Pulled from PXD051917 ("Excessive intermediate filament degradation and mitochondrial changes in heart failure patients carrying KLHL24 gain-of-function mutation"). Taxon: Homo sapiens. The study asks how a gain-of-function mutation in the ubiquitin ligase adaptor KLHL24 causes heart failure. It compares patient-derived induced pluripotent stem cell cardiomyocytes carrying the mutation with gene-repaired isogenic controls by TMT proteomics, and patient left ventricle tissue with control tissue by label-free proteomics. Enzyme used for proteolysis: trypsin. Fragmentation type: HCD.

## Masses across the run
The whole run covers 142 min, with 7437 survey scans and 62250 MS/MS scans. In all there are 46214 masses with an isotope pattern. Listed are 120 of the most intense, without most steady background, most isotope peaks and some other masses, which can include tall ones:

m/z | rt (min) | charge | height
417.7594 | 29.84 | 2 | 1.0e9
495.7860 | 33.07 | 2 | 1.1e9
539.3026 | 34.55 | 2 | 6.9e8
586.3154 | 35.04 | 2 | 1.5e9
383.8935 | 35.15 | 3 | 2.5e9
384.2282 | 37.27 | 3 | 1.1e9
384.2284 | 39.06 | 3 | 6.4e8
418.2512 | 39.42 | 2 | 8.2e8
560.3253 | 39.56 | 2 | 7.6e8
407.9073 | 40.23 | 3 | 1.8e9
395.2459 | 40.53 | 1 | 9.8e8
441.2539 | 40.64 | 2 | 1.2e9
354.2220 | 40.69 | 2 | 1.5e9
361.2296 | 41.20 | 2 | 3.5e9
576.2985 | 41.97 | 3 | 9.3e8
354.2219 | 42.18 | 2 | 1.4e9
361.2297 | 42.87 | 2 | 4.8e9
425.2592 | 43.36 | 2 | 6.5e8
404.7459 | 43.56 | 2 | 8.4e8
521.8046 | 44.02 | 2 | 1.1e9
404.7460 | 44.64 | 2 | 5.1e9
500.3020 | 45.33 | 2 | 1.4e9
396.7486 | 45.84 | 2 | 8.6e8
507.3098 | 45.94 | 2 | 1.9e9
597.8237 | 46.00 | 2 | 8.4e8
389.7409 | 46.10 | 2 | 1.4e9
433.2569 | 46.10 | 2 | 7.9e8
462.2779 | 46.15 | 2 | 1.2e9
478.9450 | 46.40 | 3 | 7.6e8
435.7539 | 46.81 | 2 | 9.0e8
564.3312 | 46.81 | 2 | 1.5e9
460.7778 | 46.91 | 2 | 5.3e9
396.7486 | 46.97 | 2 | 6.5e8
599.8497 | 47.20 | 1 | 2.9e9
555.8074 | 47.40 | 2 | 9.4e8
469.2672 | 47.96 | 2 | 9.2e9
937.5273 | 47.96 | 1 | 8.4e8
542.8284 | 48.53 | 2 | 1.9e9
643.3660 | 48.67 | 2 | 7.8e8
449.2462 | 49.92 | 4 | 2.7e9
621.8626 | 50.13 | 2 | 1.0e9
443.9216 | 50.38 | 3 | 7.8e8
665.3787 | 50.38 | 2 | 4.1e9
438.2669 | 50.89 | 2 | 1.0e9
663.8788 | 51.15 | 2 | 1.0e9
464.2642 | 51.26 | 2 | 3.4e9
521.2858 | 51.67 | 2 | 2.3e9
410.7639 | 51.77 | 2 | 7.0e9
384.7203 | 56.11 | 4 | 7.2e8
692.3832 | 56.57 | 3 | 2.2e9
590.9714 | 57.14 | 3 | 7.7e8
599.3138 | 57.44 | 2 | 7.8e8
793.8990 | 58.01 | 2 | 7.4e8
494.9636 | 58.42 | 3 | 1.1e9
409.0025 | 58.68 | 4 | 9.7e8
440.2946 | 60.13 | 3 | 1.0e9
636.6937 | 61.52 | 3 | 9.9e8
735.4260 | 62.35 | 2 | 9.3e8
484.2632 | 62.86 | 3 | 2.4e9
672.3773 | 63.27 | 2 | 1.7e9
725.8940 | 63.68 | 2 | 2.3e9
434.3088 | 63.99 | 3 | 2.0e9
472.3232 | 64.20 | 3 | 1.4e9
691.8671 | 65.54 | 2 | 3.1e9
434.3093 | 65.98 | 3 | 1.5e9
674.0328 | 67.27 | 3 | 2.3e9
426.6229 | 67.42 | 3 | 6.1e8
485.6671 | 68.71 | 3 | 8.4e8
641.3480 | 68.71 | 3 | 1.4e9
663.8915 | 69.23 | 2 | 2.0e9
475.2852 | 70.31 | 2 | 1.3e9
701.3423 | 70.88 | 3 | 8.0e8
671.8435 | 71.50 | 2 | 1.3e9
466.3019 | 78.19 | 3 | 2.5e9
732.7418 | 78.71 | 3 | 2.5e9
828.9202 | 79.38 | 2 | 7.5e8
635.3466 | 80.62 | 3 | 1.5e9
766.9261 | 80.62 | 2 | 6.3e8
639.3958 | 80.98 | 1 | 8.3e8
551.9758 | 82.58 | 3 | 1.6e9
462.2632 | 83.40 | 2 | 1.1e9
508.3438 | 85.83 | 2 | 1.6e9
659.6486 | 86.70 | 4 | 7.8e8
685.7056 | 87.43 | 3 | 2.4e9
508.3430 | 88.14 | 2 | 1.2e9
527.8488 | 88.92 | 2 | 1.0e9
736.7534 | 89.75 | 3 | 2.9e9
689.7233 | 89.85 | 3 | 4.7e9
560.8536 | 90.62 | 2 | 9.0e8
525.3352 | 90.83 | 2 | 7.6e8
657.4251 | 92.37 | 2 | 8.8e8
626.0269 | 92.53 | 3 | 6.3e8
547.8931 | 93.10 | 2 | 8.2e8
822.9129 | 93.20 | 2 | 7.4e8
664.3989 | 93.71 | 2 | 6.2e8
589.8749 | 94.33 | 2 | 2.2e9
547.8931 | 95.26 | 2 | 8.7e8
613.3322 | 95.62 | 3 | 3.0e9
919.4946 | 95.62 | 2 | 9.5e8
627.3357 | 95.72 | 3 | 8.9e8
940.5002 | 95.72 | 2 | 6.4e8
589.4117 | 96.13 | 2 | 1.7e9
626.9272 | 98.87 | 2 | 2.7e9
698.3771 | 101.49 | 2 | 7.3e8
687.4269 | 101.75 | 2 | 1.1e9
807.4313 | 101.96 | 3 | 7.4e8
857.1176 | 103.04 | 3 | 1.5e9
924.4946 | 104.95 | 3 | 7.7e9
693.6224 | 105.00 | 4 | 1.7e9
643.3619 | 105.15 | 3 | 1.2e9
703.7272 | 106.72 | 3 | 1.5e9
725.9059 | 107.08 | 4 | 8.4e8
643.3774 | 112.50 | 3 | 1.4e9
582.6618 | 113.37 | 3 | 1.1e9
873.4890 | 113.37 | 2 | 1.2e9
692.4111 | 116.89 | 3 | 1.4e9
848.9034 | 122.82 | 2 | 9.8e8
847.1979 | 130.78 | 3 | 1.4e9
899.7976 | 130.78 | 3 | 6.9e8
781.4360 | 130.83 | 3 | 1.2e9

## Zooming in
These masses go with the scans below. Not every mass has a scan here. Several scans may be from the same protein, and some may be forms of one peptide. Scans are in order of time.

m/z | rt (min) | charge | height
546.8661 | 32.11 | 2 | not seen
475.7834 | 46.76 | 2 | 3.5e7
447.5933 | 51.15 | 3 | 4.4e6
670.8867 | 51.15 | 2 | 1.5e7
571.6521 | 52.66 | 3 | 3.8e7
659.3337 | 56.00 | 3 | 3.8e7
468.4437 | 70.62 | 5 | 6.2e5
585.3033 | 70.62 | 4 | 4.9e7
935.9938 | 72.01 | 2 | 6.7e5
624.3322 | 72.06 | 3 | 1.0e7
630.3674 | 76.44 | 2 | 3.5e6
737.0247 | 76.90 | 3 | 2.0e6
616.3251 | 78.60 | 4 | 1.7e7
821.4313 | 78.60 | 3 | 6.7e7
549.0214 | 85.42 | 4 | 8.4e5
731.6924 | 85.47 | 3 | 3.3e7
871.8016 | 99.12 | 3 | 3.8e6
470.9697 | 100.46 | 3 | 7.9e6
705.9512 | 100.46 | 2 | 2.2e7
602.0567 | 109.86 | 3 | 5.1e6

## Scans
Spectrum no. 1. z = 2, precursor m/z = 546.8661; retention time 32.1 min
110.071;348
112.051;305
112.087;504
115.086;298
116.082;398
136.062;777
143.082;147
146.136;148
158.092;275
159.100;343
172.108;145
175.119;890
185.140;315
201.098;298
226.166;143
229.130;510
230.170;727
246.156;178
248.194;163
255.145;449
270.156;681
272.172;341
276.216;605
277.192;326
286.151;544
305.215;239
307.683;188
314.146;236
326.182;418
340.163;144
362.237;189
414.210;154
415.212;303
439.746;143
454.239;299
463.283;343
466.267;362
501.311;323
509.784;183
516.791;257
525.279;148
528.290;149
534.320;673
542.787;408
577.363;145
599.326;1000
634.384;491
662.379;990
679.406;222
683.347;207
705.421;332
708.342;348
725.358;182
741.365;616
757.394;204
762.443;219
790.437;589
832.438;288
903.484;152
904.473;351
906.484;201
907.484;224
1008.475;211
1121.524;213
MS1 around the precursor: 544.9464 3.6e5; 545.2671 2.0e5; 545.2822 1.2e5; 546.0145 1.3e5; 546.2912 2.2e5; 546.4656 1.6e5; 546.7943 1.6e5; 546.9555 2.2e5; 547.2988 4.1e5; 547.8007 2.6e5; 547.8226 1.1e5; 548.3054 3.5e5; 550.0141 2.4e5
Ion assignments: no assignments
Hits: no confident match

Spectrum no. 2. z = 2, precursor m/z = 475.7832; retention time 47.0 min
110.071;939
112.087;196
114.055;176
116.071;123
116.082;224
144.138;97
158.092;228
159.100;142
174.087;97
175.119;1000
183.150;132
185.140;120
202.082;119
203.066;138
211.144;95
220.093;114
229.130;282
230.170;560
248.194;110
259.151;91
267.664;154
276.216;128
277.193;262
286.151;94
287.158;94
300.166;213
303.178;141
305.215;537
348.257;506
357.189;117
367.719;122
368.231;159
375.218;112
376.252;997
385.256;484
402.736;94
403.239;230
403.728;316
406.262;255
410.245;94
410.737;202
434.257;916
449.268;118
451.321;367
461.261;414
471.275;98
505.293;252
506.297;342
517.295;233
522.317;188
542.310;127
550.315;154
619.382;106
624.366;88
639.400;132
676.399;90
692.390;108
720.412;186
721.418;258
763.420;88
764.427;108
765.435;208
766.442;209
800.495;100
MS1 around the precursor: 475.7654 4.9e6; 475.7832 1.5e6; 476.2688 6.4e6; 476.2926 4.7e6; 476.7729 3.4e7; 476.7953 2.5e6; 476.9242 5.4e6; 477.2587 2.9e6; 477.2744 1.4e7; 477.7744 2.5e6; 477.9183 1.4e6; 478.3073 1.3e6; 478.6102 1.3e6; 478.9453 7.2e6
Ion assignments: no assignments
Hits: no peptide assigned

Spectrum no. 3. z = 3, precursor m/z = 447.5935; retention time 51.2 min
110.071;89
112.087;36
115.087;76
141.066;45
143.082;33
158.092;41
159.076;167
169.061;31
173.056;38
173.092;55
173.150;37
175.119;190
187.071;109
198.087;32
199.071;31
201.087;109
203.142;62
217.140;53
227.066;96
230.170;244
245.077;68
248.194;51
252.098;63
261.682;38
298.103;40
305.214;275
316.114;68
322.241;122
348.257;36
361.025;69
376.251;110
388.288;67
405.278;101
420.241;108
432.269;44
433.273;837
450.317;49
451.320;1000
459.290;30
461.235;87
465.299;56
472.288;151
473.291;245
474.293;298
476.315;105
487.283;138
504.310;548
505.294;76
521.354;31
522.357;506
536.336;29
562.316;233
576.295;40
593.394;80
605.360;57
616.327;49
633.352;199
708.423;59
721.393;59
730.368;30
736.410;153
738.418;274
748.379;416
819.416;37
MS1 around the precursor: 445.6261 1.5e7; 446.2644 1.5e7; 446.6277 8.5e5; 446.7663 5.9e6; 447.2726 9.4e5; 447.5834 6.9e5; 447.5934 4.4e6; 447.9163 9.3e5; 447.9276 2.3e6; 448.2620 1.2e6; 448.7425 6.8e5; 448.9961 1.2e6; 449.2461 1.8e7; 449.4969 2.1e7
Ion assignments: 115.09 = int. AA-CO, 143.08 = int. AA, 159.08 = int. DA-CO, 173.09 = int. AE-CO, 187.07 = int. DA, 201.09 = int. AE, 227.07 = int. ED-H2O, 245.08 = int. ED, 261.68 = y2²⁺, 298.10 = int. AED-H2O, 305.21 = cleaved tag, 316.11 = int. AED, 405.28 = a1, 433.27 = b1, 451.32 = y1, 476.32 = a2, 487.28 = b2-NH3, 504.31 = b2, 522.36 = y2, 593.39 = y3, 605.36 = a3, 616.33 = b3-NH3, 633.35 = b3, 708.42 = y4, 730.37 = b4-H2O, 748.38 = b4, 819.42 = b5
Hits:
1) (tmtpro)-QAEDAAK(tmtpro) (99%)
From: SUMO-activating enzyme subunit 2 (UBA2, Q9UBT2)

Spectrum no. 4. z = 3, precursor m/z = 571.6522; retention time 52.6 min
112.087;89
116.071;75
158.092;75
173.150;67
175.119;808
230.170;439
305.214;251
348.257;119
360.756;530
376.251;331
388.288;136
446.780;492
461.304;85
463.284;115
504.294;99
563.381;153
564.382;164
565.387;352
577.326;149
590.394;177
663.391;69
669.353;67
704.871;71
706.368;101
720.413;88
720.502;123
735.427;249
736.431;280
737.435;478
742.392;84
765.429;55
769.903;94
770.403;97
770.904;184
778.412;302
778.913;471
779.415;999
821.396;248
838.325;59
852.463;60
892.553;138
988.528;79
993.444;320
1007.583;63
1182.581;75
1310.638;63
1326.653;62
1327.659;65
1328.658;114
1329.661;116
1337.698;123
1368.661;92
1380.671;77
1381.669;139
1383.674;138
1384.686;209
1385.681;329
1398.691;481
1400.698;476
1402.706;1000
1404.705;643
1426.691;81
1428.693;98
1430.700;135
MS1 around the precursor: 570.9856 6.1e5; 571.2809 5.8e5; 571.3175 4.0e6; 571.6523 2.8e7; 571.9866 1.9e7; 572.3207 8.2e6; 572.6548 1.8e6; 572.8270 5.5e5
Ion assignments: 112.09 = imm R-NH3, 158.09 = y1-NH3, 175.12 = y1, 305.21 = cleaved tag, 348.26 = a1, 360.76 = y3²⁺, 376.25 = b1, 446.78 = y5²⁺, 463.28 = b2, 504.29 = y6²⁺, 577.33 = b3, 590.39 = y2-NH3, 669.35 = y9²⁺, 706.37 = b4, 720.50 = y3, 821.40 = b5, 892.55 = y5, 993.44 = b7, 1007.58 = y6, 1337.70 = y9
Hits:
1) (tmtpro)-ASNEDGDIK(tmtpro)R (99%)
From: SUMO-activating enzyme subunit 2 (UBA2, Q9UBT2)

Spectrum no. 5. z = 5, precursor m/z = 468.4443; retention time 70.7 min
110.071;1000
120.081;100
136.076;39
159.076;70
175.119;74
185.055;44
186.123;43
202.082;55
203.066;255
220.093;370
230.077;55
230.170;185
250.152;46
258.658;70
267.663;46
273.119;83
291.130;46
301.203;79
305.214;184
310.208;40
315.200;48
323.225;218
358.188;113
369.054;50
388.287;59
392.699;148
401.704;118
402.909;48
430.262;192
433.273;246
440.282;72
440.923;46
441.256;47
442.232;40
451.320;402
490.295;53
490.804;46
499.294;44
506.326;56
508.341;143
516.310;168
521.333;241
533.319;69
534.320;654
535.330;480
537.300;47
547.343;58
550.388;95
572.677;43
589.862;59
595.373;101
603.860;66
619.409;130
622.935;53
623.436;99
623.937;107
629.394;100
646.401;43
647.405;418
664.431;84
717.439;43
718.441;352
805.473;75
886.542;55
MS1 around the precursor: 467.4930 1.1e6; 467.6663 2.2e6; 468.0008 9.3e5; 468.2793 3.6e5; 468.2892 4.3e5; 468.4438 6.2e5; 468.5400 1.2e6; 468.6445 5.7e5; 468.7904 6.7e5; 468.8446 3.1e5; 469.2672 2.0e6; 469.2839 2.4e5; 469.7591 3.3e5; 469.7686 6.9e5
Ion assignments: 110.07 = imm H, 120.08 = imm F, 250.15 = b2²⁺, 305.21 = cleaved tag, 358.19 = b4²⁺, 392.70 = b5-H2O²⁺, 401.70 = b5²⁺, 442.23 = b6-H2O²⁺, 451.32 = y1, 499.29 = b2, 508.34 = y2, 595.37 = y3
Hits:
1) (tmtpro)-GHTDSVQDISFDHSGK(tmtpro) (90%)
From: Platelet-activating factor acetylhydrolase IB subunit beta (PAFAH1B1, P43034)

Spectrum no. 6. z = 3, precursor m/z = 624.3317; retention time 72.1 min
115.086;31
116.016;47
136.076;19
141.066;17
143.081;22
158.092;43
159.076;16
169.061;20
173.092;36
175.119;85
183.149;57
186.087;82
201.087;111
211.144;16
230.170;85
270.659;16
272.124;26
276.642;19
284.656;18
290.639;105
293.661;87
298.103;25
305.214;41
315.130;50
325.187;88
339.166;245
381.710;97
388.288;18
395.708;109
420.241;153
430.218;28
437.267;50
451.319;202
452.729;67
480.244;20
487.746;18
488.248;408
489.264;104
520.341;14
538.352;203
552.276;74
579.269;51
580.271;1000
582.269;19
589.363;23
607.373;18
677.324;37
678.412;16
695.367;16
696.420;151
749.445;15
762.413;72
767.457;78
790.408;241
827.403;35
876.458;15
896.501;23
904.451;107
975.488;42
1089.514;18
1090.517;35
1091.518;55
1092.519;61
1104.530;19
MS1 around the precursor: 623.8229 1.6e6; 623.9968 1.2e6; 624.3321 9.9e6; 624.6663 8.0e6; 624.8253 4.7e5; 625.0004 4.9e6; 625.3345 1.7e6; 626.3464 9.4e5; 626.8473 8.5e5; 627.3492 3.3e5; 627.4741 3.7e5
Ion assignments: 115.09 = int. AA-CO, 141.07 = int. AS-H2O, 143.08 = int. AA, 158.09 = int. NA-CO, 159.08 = int. AS, 173.09 = int. AE-CO, 183.15 = int. PL-CO, 186.09 = int. NA, 201.09 = int. AE, 211.14 = int. PL, 272.12 = int. AEA, 305.21 = cleaved tag, 315.13 = int. NAE, 325.19 = int. PLN, 420.24 = b1, 451.32 = y1, 520.34 = y2-H2O, 538.35 = y2, 552.28 = a2, 580.27 = b2, 607.37 = y3-H2O, 677.32 = b3, 678.41 = y4-H2O, 696.42 = y4, 749.45 = y5-H2O, 762.41 = a4, 767.46 = y5, 790.41 = b4, 876.46 = a5, 896.50 = y6, 904.45 = b5, 975.49 = b6, 1104.53 = b7
Hits:
1) (tmtpro)-DC(cam)PLNAEAASSK(tmtpro) (99%)
From: AP-1 complex subunit beta-1 (AP1B1, Q10567)

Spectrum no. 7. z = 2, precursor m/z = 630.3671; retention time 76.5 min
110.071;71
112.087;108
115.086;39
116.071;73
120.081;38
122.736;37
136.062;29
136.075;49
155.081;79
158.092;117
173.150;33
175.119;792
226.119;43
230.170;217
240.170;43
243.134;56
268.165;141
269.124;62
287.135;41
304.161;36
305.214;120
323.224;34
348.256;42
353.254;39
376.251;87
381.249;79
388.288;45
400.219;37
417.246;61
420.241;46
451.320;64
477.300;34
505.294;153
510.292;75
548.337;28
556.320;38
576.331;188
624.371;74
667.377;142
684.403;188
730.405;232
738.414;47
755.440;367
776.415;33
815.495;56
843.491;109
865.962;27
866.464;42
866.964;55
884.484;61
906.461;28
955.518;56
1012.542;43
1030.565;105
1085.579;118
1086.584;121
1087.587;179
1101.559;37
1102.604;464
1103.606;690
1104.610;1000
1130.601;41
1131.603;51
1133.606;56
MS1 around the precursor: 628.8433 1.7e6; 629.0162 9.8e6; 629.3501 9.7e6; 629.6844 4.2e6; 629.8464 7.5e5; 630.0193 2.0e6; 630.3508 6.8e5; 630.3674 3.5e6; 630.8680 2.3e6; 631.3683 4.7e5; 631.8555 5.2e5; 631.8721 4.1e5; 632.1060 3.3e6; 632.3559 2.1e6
Ion assignments: 112.09 = imm R-NH3, 158.09 = y1-NH3, 175.12 = y1, 226.12 = int. APG, 268.17 = int. PGL, 287.14 = y2-NH3, 304.16 = y2, 305.21 = cleaved tag, 348.26 = a1, 376.25 = b1, 381.25 = int. PGLL, 400.22 = y3-NH3, 417.25 = y3, 477.30 = a2, 505.29 = b2, 510.29 = int. PGLLE, 548.34 = a3, 576.33 = b3, 667.38 = y6-NH3, 684.40 = y6, 730.41 = b5, 738.41 = y7-NH3, 755.44 = y7, 815.50 = a6, 843.49 = b6, 884.48 = y8
Hits:
1) (tmtpro)-AEAPGLLER (99%)
From: Ribitol 5-phosphate transferase FKRP (FKRP, Q9H9S5)

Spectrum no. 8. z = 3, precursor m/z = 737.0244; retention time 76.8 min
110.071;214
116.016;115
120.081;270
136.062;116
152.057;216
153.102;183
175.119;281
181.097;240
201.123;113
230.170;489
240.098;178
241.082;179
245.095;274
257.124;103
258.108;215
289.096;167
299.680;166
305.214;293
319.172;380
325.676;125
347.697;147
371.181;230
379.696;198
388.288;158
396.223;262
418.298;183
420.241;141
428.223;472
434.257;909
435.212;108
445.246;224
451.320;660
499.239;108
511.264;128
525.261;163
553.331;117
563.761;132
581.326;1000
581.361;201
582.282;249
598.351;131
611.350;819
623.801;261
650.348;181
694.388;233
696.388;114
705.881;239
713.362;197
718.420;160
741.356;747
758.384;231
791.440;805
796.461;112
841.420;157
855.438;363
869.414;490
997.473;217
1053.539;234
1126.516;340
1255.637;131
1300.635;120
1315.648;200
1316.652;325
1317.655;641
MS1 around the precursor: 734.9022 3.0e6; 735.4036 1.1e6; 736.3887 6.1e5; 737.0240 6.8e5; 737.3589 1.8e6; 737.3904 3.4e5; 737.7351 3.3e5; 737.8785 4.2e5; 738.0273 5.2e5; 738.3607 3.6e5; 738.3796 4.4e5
Ion assignments: 120.08 = imm F, 240.10 = int. QE-H2O, 245.10 = int. PM(ox), 257.12 = int. QQ, 258.11 = int. QE, 289.10 = int. C(cam)Q, 305.21 = cleaved tag, 347.70 = y3-CH4SO²⁺, 371.18 = y3-NH3²⁺, 379.70 = y3²⁺, 396.22 = y4-CH4SO²⁺, 428.22 = y4²⁺, 434.26 = b1, 451.32 = y1, 553.33 = a2, 581.33 = b2, 611.35 = y2, 694.39 = y3-CH4SO, 713.36 = a3, 741.36 = b3, 758.38 = y3, 791.44 = y4-CH4SO, 841.42 = a4, 855.44 = y4, 869.41 = b4, 997.47 = b5, 1126.52 = b6
Hits:
1) (tmtpro)-EFC(cam)QQEVEPM(ox)C(cam)K(tmtpro) (99%)
From: Ubiquitin thioesterase OTUB1 (OTUB1, Q96FW1)

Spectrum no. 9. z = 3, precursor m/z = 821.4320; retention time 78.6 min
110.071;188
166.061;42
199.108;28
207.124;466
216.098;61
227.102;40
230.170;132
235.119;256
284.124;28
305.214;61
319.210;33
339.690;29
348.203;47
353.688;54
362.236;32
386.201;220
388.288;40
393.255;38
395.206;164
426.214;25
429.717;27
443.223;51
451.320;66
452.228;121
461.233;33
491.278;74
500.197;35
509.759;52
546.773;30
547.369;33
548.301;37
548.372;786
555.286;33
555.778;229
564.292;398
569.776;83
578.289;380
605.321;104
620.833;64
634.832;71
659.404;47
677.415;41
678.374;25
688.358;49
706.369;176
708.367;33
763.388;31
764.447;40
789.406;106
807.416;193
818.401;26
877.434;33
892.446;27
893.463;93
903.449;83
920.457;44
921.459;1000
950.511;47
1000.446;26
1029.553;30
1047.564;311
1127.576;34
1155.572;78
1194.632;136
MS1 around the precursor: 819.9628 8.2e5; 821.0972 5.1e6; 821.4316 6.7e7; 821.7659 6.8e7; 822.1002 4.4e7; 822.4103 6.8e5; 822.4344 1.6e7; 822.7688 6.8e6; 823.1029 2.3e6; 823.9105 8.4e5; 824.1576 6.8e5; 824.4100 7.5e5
Ion assignments: 110.07 = imm H, 199.11 = int. PE-CO, 207.12 = int. PH-CO, 216.10 = int. TN, 227.10 = int. PE, 235.12 = int. PH, 284.12 = int. PEG, 305.21 = cleaved tag, 348.20 = int. PHI, 362.24 = b1, 451.32 = y1, 491.28 = b2, 500.20 = int. PEGSE, 548.30 = b3, 548.37 = y2, 569.78 = b9-NH3²⁺, 578.29 = b9²⁺, 605.32 = b4, 634.83 = b10²⁺, 659.40 = y3-H2O, 677.42 = y3, 678.37 = a5, 688.36 = b5-H2O, 706.37 = b5, 708.37 = b11²⁺, 764.45 = y4, 789.41 = b6-H2O, 807.42 = b6, 893.46 = a7, 903.45 = b7-H2O, 921.46 = b7, 950.51 = y6, 1029.55 = y7-H2O, 1047.56 = y7, 1127.58 = a9, 1155.57 = b9, 1194.63 = y8
Hits:
1) (tmtpro)-GEGGTTNPHIFPEGSEPK(tmtpro) (99%)
From: Ubiquitin thioesterase OTUB1 (OTUB1, Q96FW1)

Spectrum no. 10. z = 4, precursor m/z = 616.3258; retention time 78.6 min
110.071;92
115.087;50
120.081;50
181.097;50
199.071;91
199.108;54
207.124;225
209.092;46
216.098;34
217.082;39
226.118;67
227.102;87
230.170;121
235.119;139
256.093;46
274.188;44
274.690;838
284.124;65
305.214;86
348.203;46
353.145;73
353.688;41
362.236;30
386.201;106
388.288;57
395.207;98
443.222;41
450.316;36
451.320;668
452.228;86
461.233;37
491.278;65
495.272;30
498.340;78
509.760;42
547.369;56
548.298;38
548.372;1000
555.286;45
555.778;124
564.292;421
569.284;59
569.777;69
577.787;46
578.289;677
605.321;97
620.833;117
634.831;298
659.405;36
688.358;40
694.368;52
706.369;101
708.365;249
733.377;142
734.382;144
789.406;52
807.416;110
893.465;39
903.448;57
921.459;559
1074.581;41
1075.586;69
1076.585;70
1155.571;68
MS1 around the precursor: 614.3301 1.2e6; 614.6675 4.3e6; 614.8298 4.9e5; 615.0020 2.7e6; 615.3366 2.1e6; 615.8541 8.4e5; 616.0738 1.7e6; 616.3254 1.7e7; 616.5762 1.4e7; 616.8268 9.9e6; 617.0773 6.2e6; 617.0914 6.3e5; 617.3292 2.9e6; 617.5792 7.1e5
Same neutral mass as scan 9, at another charge and at about the same time. The peaks in common include that scan's b6, b7, b9, b9²⁺, b10²⁺, b11²⁺, y1 and y2.
Ion assignments: 110.07 = imm H, 120.08 = imm F, 199.07 = int. SE-H2O, 199.11 = int. PE-CO, 207.12 = int. PH-CO, 209.09 = int. PE-H2O, 216.10 = int. TN, 217.08 = int. SE, 227.10 = int. PE, 235.12 = int. PH, 274.69 = y2²⁺, 284.12 = int. PEG, 305.21 = cleaved tag, 348.20 = int. PHI, 362.24 = b1, 451.32 = y1, 491.28 = b2, 495.27 = int. PHIF, 548.30 = b3, 548.37 = y2, 569.28 = b9-H2O²⁺, 569.78 = b9-NH3²⁺, 578.29 = b9²⁺, 605.32 = b4, 634.83 = b10²⁺, 659.41 = y3-H2O, 688.36 = b5-H2O, 706.37 = b5, 708.37 = b11²⁺, 789.41 = b6-H2O, 807.42 = b6, 893.47 = a7, 903.45 = b7-H2O, 921.46 = b7, 1155.57 = b9
Hits:
1) (tmtpro)-GEGGTTNPHIFPEGSEPK(tmtpro) (99%)
From: Ubiquitin thioesterase OTUB1 (OTUB1, Q96FW1)

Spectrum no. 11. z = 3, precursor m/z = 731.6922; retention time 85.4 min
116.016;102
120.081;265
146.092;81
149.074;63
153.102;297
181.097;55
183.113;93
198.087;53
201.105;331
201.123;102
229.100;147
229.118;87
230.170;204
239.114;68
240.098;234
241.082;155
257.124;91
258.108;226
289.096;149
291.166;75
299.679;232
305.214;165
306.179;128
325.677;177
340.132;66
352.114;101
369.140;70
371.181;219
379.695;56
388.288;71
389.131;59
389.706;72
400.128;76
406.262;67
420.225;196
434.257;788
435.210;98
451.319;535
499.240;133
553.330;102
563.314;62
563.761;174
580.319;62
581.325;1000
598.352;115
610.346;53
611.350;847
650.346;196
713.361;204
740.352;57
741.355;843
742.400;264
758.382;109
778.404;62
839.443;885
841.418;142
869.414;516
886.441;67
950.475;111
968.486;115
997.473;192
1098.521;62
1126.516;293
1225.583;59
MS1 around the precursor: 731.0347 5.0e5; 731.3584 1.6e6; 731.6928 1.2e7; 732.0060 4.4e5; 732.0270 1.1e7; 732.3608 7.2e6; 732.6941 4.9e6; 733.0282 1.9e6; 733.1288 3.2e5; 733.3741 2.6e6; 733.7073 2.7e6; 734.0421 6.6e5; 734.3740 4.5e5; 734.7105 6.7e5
Against scan 8, the neutral mass is about 16.00 Da lighter. Shared peaks include scan 8's b1, b2, b3, b4, b5, b6, y1 and y2. Moved by the same mass, divided by the ion's charge: scan 8's y4 to 839.44, y4²⁺ to 420.23.
Ion assignments: 120.08 = imm F, 201.11 = int. PM-CO, 201.12 = int. EV-CO, 229.10 = int. PM, 229.12 = int. EV, 240.10 = int. QE-H2O, 257.12 = int. QQ, 258.11 = int. QE, 289.10 = int. C(cam)Q, 305.21 = cleaved tag, 306.18 = y2²⁺, 389.13 = int. PMC(cam), 406.26 = a1, 420.23 = y4²⁺, 434.26 = b1, 451.32 = y1, 553.33 = a2, 563.31 = b2-H2O, 581.33 = b2, 611.35 = y2, 713.36 = a3, 741.36 = b3, 839.44 = y4, 841.42 = a4, 869.41 = b4, 950.48 = y5-H2O, 968.49 = y5, 997.47 = b5, 1098.52 = a6, 1126.52 = b6, 1225.58 = b7
Hits:
1) (tmtpro)-EFC(cam)QQEVEPMC(cam)K(tmtpro) (99%)
From: Ubiquitin thioesterase OTUB1 (OTUB1, Q96FW1)

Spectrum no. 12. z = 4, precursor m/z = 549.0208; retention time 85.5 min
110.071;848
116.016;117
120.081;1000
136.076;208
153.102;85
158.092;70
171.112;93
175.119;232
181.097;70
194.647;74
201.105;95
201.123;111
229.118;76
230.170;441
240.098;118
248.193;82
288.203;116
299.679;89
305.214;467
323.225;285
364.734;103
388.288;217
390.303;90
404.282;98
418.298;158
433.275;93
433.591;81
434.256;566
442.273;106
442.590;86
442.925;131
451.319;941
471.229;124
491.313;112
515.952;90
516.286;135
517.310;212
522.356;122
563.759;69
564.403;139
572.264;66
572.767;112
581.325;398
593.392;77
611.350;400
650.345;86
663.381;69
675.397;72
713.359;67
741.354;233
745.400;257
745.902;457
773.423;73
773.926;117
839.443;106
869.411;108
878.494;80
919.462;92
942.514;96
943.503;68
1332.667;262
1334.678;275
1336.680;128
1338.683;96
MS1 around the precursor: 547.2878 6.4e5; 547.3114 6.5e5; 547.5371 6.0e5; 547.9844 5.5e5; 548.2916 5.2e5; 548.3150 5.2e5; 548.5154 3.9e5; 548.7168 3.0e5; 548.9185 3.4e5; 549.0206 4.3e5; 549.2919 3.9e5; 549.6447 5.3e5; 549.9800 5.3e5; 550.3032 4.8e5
The same neutral mass as scan 11, in a different charge state and at about the same time. Shared peaks include scan 11's b1, b2, b3, b4, y1, y2 and y4.
Ion assignments: 120.08 = imm F, 305.21 = cleaved tag, 434.26 = b1, 451.32 = y1, 581.33 = b2, 611.35 = y2, 713.36 = a3, 741.35 = b3, 839.44 = y4, 869.41 = b4
Hits:
1) (tmtpro)-EFC(cam)QQEVEPMC(cam)K(tmtpro) (99%)
From: Ubiquitin thioesterase OTUB1 (OTUB1, Q96FW1)

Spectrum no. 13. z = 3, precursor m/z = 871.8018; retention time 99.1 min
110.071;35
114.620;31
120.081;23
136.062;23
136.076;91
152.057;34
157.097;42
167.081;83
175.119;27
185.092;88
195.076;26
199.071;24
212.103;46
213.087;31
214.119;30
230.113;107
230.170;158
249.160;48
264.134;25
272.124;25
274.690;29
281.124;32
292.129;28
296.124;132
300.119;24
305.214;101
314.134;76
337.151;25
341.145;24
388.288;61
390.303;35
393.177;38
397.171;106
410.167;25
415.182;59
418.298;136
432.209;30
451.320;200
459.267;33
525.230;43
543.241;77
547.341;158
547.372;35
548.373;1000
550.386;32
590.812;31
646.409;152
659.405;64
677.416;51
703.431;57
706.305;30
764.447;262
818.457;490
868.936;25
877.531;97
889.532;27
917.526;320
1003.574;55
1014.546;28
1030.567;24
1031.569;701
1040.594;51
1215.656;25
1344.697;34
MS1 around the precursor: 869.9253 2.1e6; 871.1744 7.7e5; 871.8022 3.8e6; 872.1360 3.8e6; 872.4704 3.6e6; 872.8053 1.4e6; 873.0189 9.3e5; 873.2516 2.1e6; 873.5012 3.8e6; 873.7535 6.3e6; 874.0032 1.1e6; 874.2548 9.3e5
Ion assignments: 136.08 = imm Y, 157.10 = int. VG, 167.08 = int. PS-H2O, 185.09 = int. PS, 212.10 = int. NP, 214.12 = int. VN, 230.11 = int. TQ, 264.13 = int. QY-CO, 272.12 = int. VGD, 274.69 = y2²⁺, 292.13 = int. QY, 296.12 = int. PSE-H2O, 305.21 = cleaved tag, 314.13 = int. PSE, 390.30 = a1, 393.18 = int. TQY, 415.18 = int. PSET, 418.30 = b1, 451.32 = y1, 543.24 = int. PSETQ, 547.34 = b2, 548.37 = y2, 646.41 = b3, 659.41 = y3-H2O, 677.42 = y3, 703.43 = b4, 706.31 = int. PSETQY, 764.45 = y4, 818.46 = b5, 877.53 = y5, 889.53 = a6, 917.53 = b6, 1003.57 = a7, 1014.55 = b7-NH3, 1031.57 = b7, 1040.59 = y6, 1215.66 = b9, 1344.70 = b10
Hits:
1) (tmtpro)-IEVGDVNPSETQYISEPK(tmtpro) (99%)
From: Ubiquitin carboxyl-terminal hydrolase 48 (USP48, Q86UV5)

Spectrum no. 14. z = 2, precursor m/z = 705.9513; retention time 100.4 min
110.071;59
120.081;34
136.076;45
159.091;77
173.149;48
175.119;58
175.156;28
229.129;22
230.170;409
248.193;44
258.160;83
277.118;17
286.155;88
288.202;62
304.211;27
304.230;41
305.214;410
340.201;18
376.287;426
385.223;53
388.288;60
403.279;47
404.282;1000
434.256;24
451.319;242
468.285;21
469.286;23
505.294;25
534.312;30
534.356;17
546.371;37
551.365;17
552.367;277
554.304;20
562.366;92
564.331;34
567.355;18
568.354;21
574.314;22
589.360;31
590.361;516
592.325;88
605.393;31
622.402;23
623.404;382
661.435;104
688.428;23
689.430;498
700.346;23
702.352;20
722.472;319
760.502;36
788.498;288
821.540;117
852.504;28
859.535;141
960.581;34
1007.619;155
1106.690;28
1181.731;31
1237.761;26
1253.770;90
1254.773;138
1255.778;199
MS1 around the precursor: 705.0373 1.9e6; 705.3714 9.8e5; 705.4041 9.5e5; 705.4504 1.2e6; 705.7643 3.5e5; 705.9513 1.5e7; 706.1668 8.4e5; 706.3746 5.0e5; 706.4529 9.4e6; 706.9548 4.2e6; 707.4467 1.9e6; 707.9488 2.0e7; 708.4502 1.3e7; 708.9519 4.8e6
Ion assignments: 159.09 = imm W, 258.16 = int. WV-CO, 286.16 = int. WV, 305.21 = cleaved tag, 376.29 = a1, 385.22 = int. WVV, 404.28 = b1, 451.32 = y1, 534.36 = y2-H2O, 552.37 = y2, 562.37 = a2, 590.36 = b2, 605.39 = y3-H2O, 623.40 = y3, 661.44 = a3, 689.43 = b3, 722.47 = y4, 760.50 = a4, 788.50 = b4, 821.54 = y5, 859.54 = b5, 960.58 = b6, 1007.62 = y6
Hits:
1) (tmtpro)-VWVVATK(tmtpro) (99%)
From: Platelet-activating factor acetylhydrolase IB subunit beta (PAFAH1B1, P43034)

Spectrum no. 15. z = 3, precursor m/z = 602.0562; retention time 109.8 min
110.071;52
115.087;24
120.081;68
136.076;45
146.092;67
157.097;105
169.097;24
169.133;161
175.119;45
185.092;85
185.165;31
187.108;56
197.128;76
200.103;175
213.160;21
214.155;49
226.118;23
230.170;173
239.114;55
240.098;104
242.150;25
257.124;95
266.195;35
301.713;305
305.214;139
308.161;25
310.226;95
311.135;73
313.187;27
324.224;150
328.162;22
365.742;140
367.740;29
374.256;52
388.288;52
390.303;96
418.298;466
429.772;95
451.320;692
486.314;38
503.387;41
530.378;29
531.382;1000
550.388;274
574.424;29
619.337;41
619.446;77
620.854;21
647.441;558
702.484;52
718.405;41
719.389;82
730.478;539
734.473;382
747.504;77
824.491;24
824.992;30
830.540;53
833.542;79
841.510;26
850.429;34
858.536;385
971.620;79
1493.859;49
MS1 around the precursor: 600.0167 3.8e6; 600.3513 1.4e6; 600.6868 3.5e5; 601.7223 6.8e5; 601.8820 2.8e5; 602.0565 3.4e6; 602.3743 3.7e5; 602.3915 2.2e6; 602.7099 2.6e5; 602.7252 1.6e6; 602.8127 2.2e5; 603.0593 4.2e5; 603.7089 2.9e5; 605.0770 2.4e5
Ion assignments: 157.10 = int. SP-CO, 169.10 = int. VS-H2O, 169.13 = int. PV-CO, 185.09 = int. SP, 185.17 = int. LV-CO, 187.11 = int. VS, 197.13 = int. PV, 200.10 = int. AQ, 213.16 = int. LV, 214.16 = int. QL-CO, 242.15 = int. QL, 257.12 = int. QQ, 305.21 = cleaved tag, 313.19 = int. LAQ, 324.22 = y3²⁺, 328.16 = int. AQQ, 367.74 = y4²⁺, 390.30 = a1, 418.30 = b1, 451.32 = y1, 503.39 = a2, 531.38 = b2, 550.39 = y2, 574.42 = a3, 647.44 = y3, 702.48 = a4, 730.48 = b4, 734.47 = y4, 830.54 = a5, 833.54 = y5, 841.51 = b5-NH3, 858.54 = b5, 971.62 = b6
Hits:
1) (tmtpro)-LLAQQLVSPVK(tmtpro) (99%)
From: Malonyl-CoA-acyl carrier protein transacylase, mitochondrial (MCAT, Q8IVS2)

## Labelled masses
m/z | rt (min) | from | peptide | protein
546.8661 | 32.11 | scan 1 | no label | -
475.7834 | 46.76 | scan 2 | no label | -
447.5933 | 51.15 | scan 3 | (tmtpro)-QAEDAAK(tmtpro) | UBA2
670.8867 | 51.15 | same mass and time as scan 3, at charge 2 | (tmtpro)-QAEDAAK(tmtpro) | UBA2
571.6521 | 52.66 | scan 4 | (tmtpro)-ASNEDGDIK(tmtpro)R | UBA2
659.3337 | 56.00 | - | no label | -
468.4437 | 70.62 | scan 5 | (tmtpro)-GHTDSVQDISFDHSGK(tmtpro) | PAFAH1B1
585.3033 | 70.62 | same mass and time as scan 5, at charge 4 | (tmtpro)-GHTDSVQDISFDHSGK(tmtpro) | PAFAH1B1
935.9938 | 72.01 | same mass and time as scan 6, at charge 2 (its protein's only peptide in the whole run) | (tmtpro)-DC(cam)PLNAEAASSK(tmtpro) | AP1B1 (rests on one peptide)
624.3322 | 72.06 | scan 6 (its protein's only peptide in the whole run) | (tmtpro)-DC(cam)PLNAEAASSK(tmtpro) | AP1B1 (rests on one peptide)
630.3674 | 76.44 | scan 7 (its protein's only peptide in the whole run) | (tmtpro)-AEAPGLLER | FKRP (rests on one peptide)
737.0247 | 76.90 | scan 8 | (tmtpro)-EFC(cam)QQEVEPM(ox)C(cam)K(tmtpro) | OTUB1
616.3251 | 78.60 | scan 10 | (tmtpro)-GEGGTTNPHIFPEGSEPK(tmtpro) | OTUB1
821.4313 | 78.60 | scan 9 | (tmtpro)-GEGGTTNPHIFPEGSEPK(tmtpro) | OTUB1
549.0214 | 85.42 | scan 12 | (tmtpro)-EFC(cam)QQEVEPMC(cam)K(tmtpro) | OTUB1
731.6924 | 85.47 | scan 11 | (tmtpro)-EFC(cam)QQEVEPMC(cam)K(tmtpro) | OTUB1
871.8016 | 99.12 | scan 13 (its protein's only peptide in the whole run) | (tmtpro)-IEVGDVNPSETQYISEPK(tmtpro) | USP48 (rests on one peptide)
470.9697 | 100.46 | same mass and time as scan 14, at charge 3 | (tmtpro)-VWVVATK(tmtpro) | PAFAH1B1
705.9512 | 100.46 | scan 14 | (tmtpro)-VWVVATK(tmtpro) | PAFAH1B1
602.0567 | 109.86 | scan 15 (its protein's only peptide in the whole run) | (tmtpro)-LLAQQLVSPVK(tmtpro) | MCAT (rests on one peptide)

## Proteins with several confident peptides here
- Scans 3 and 4: 2 peptides of SUMO-activating enzyme subunit 2 (UBA2, Q9UBT2). These scans cover residues 228-237 and 558-564 of its 640 residues.
- Scans 5 and 14: 2 peptides of Platelet-activating factor acetylhydrolase IB subunit beta (PAFAH1B1, P43034). These scans cover residues 148-163 and 260-266 of its 410 residues.
- Scans 8, 9, 10, 11 and 12: 2 peptides of Ubiquitin thioesterase OTUB1 (OTUB1, Q96FW1). These scans cover residues 202-213 and 239-256 of its 271 residues.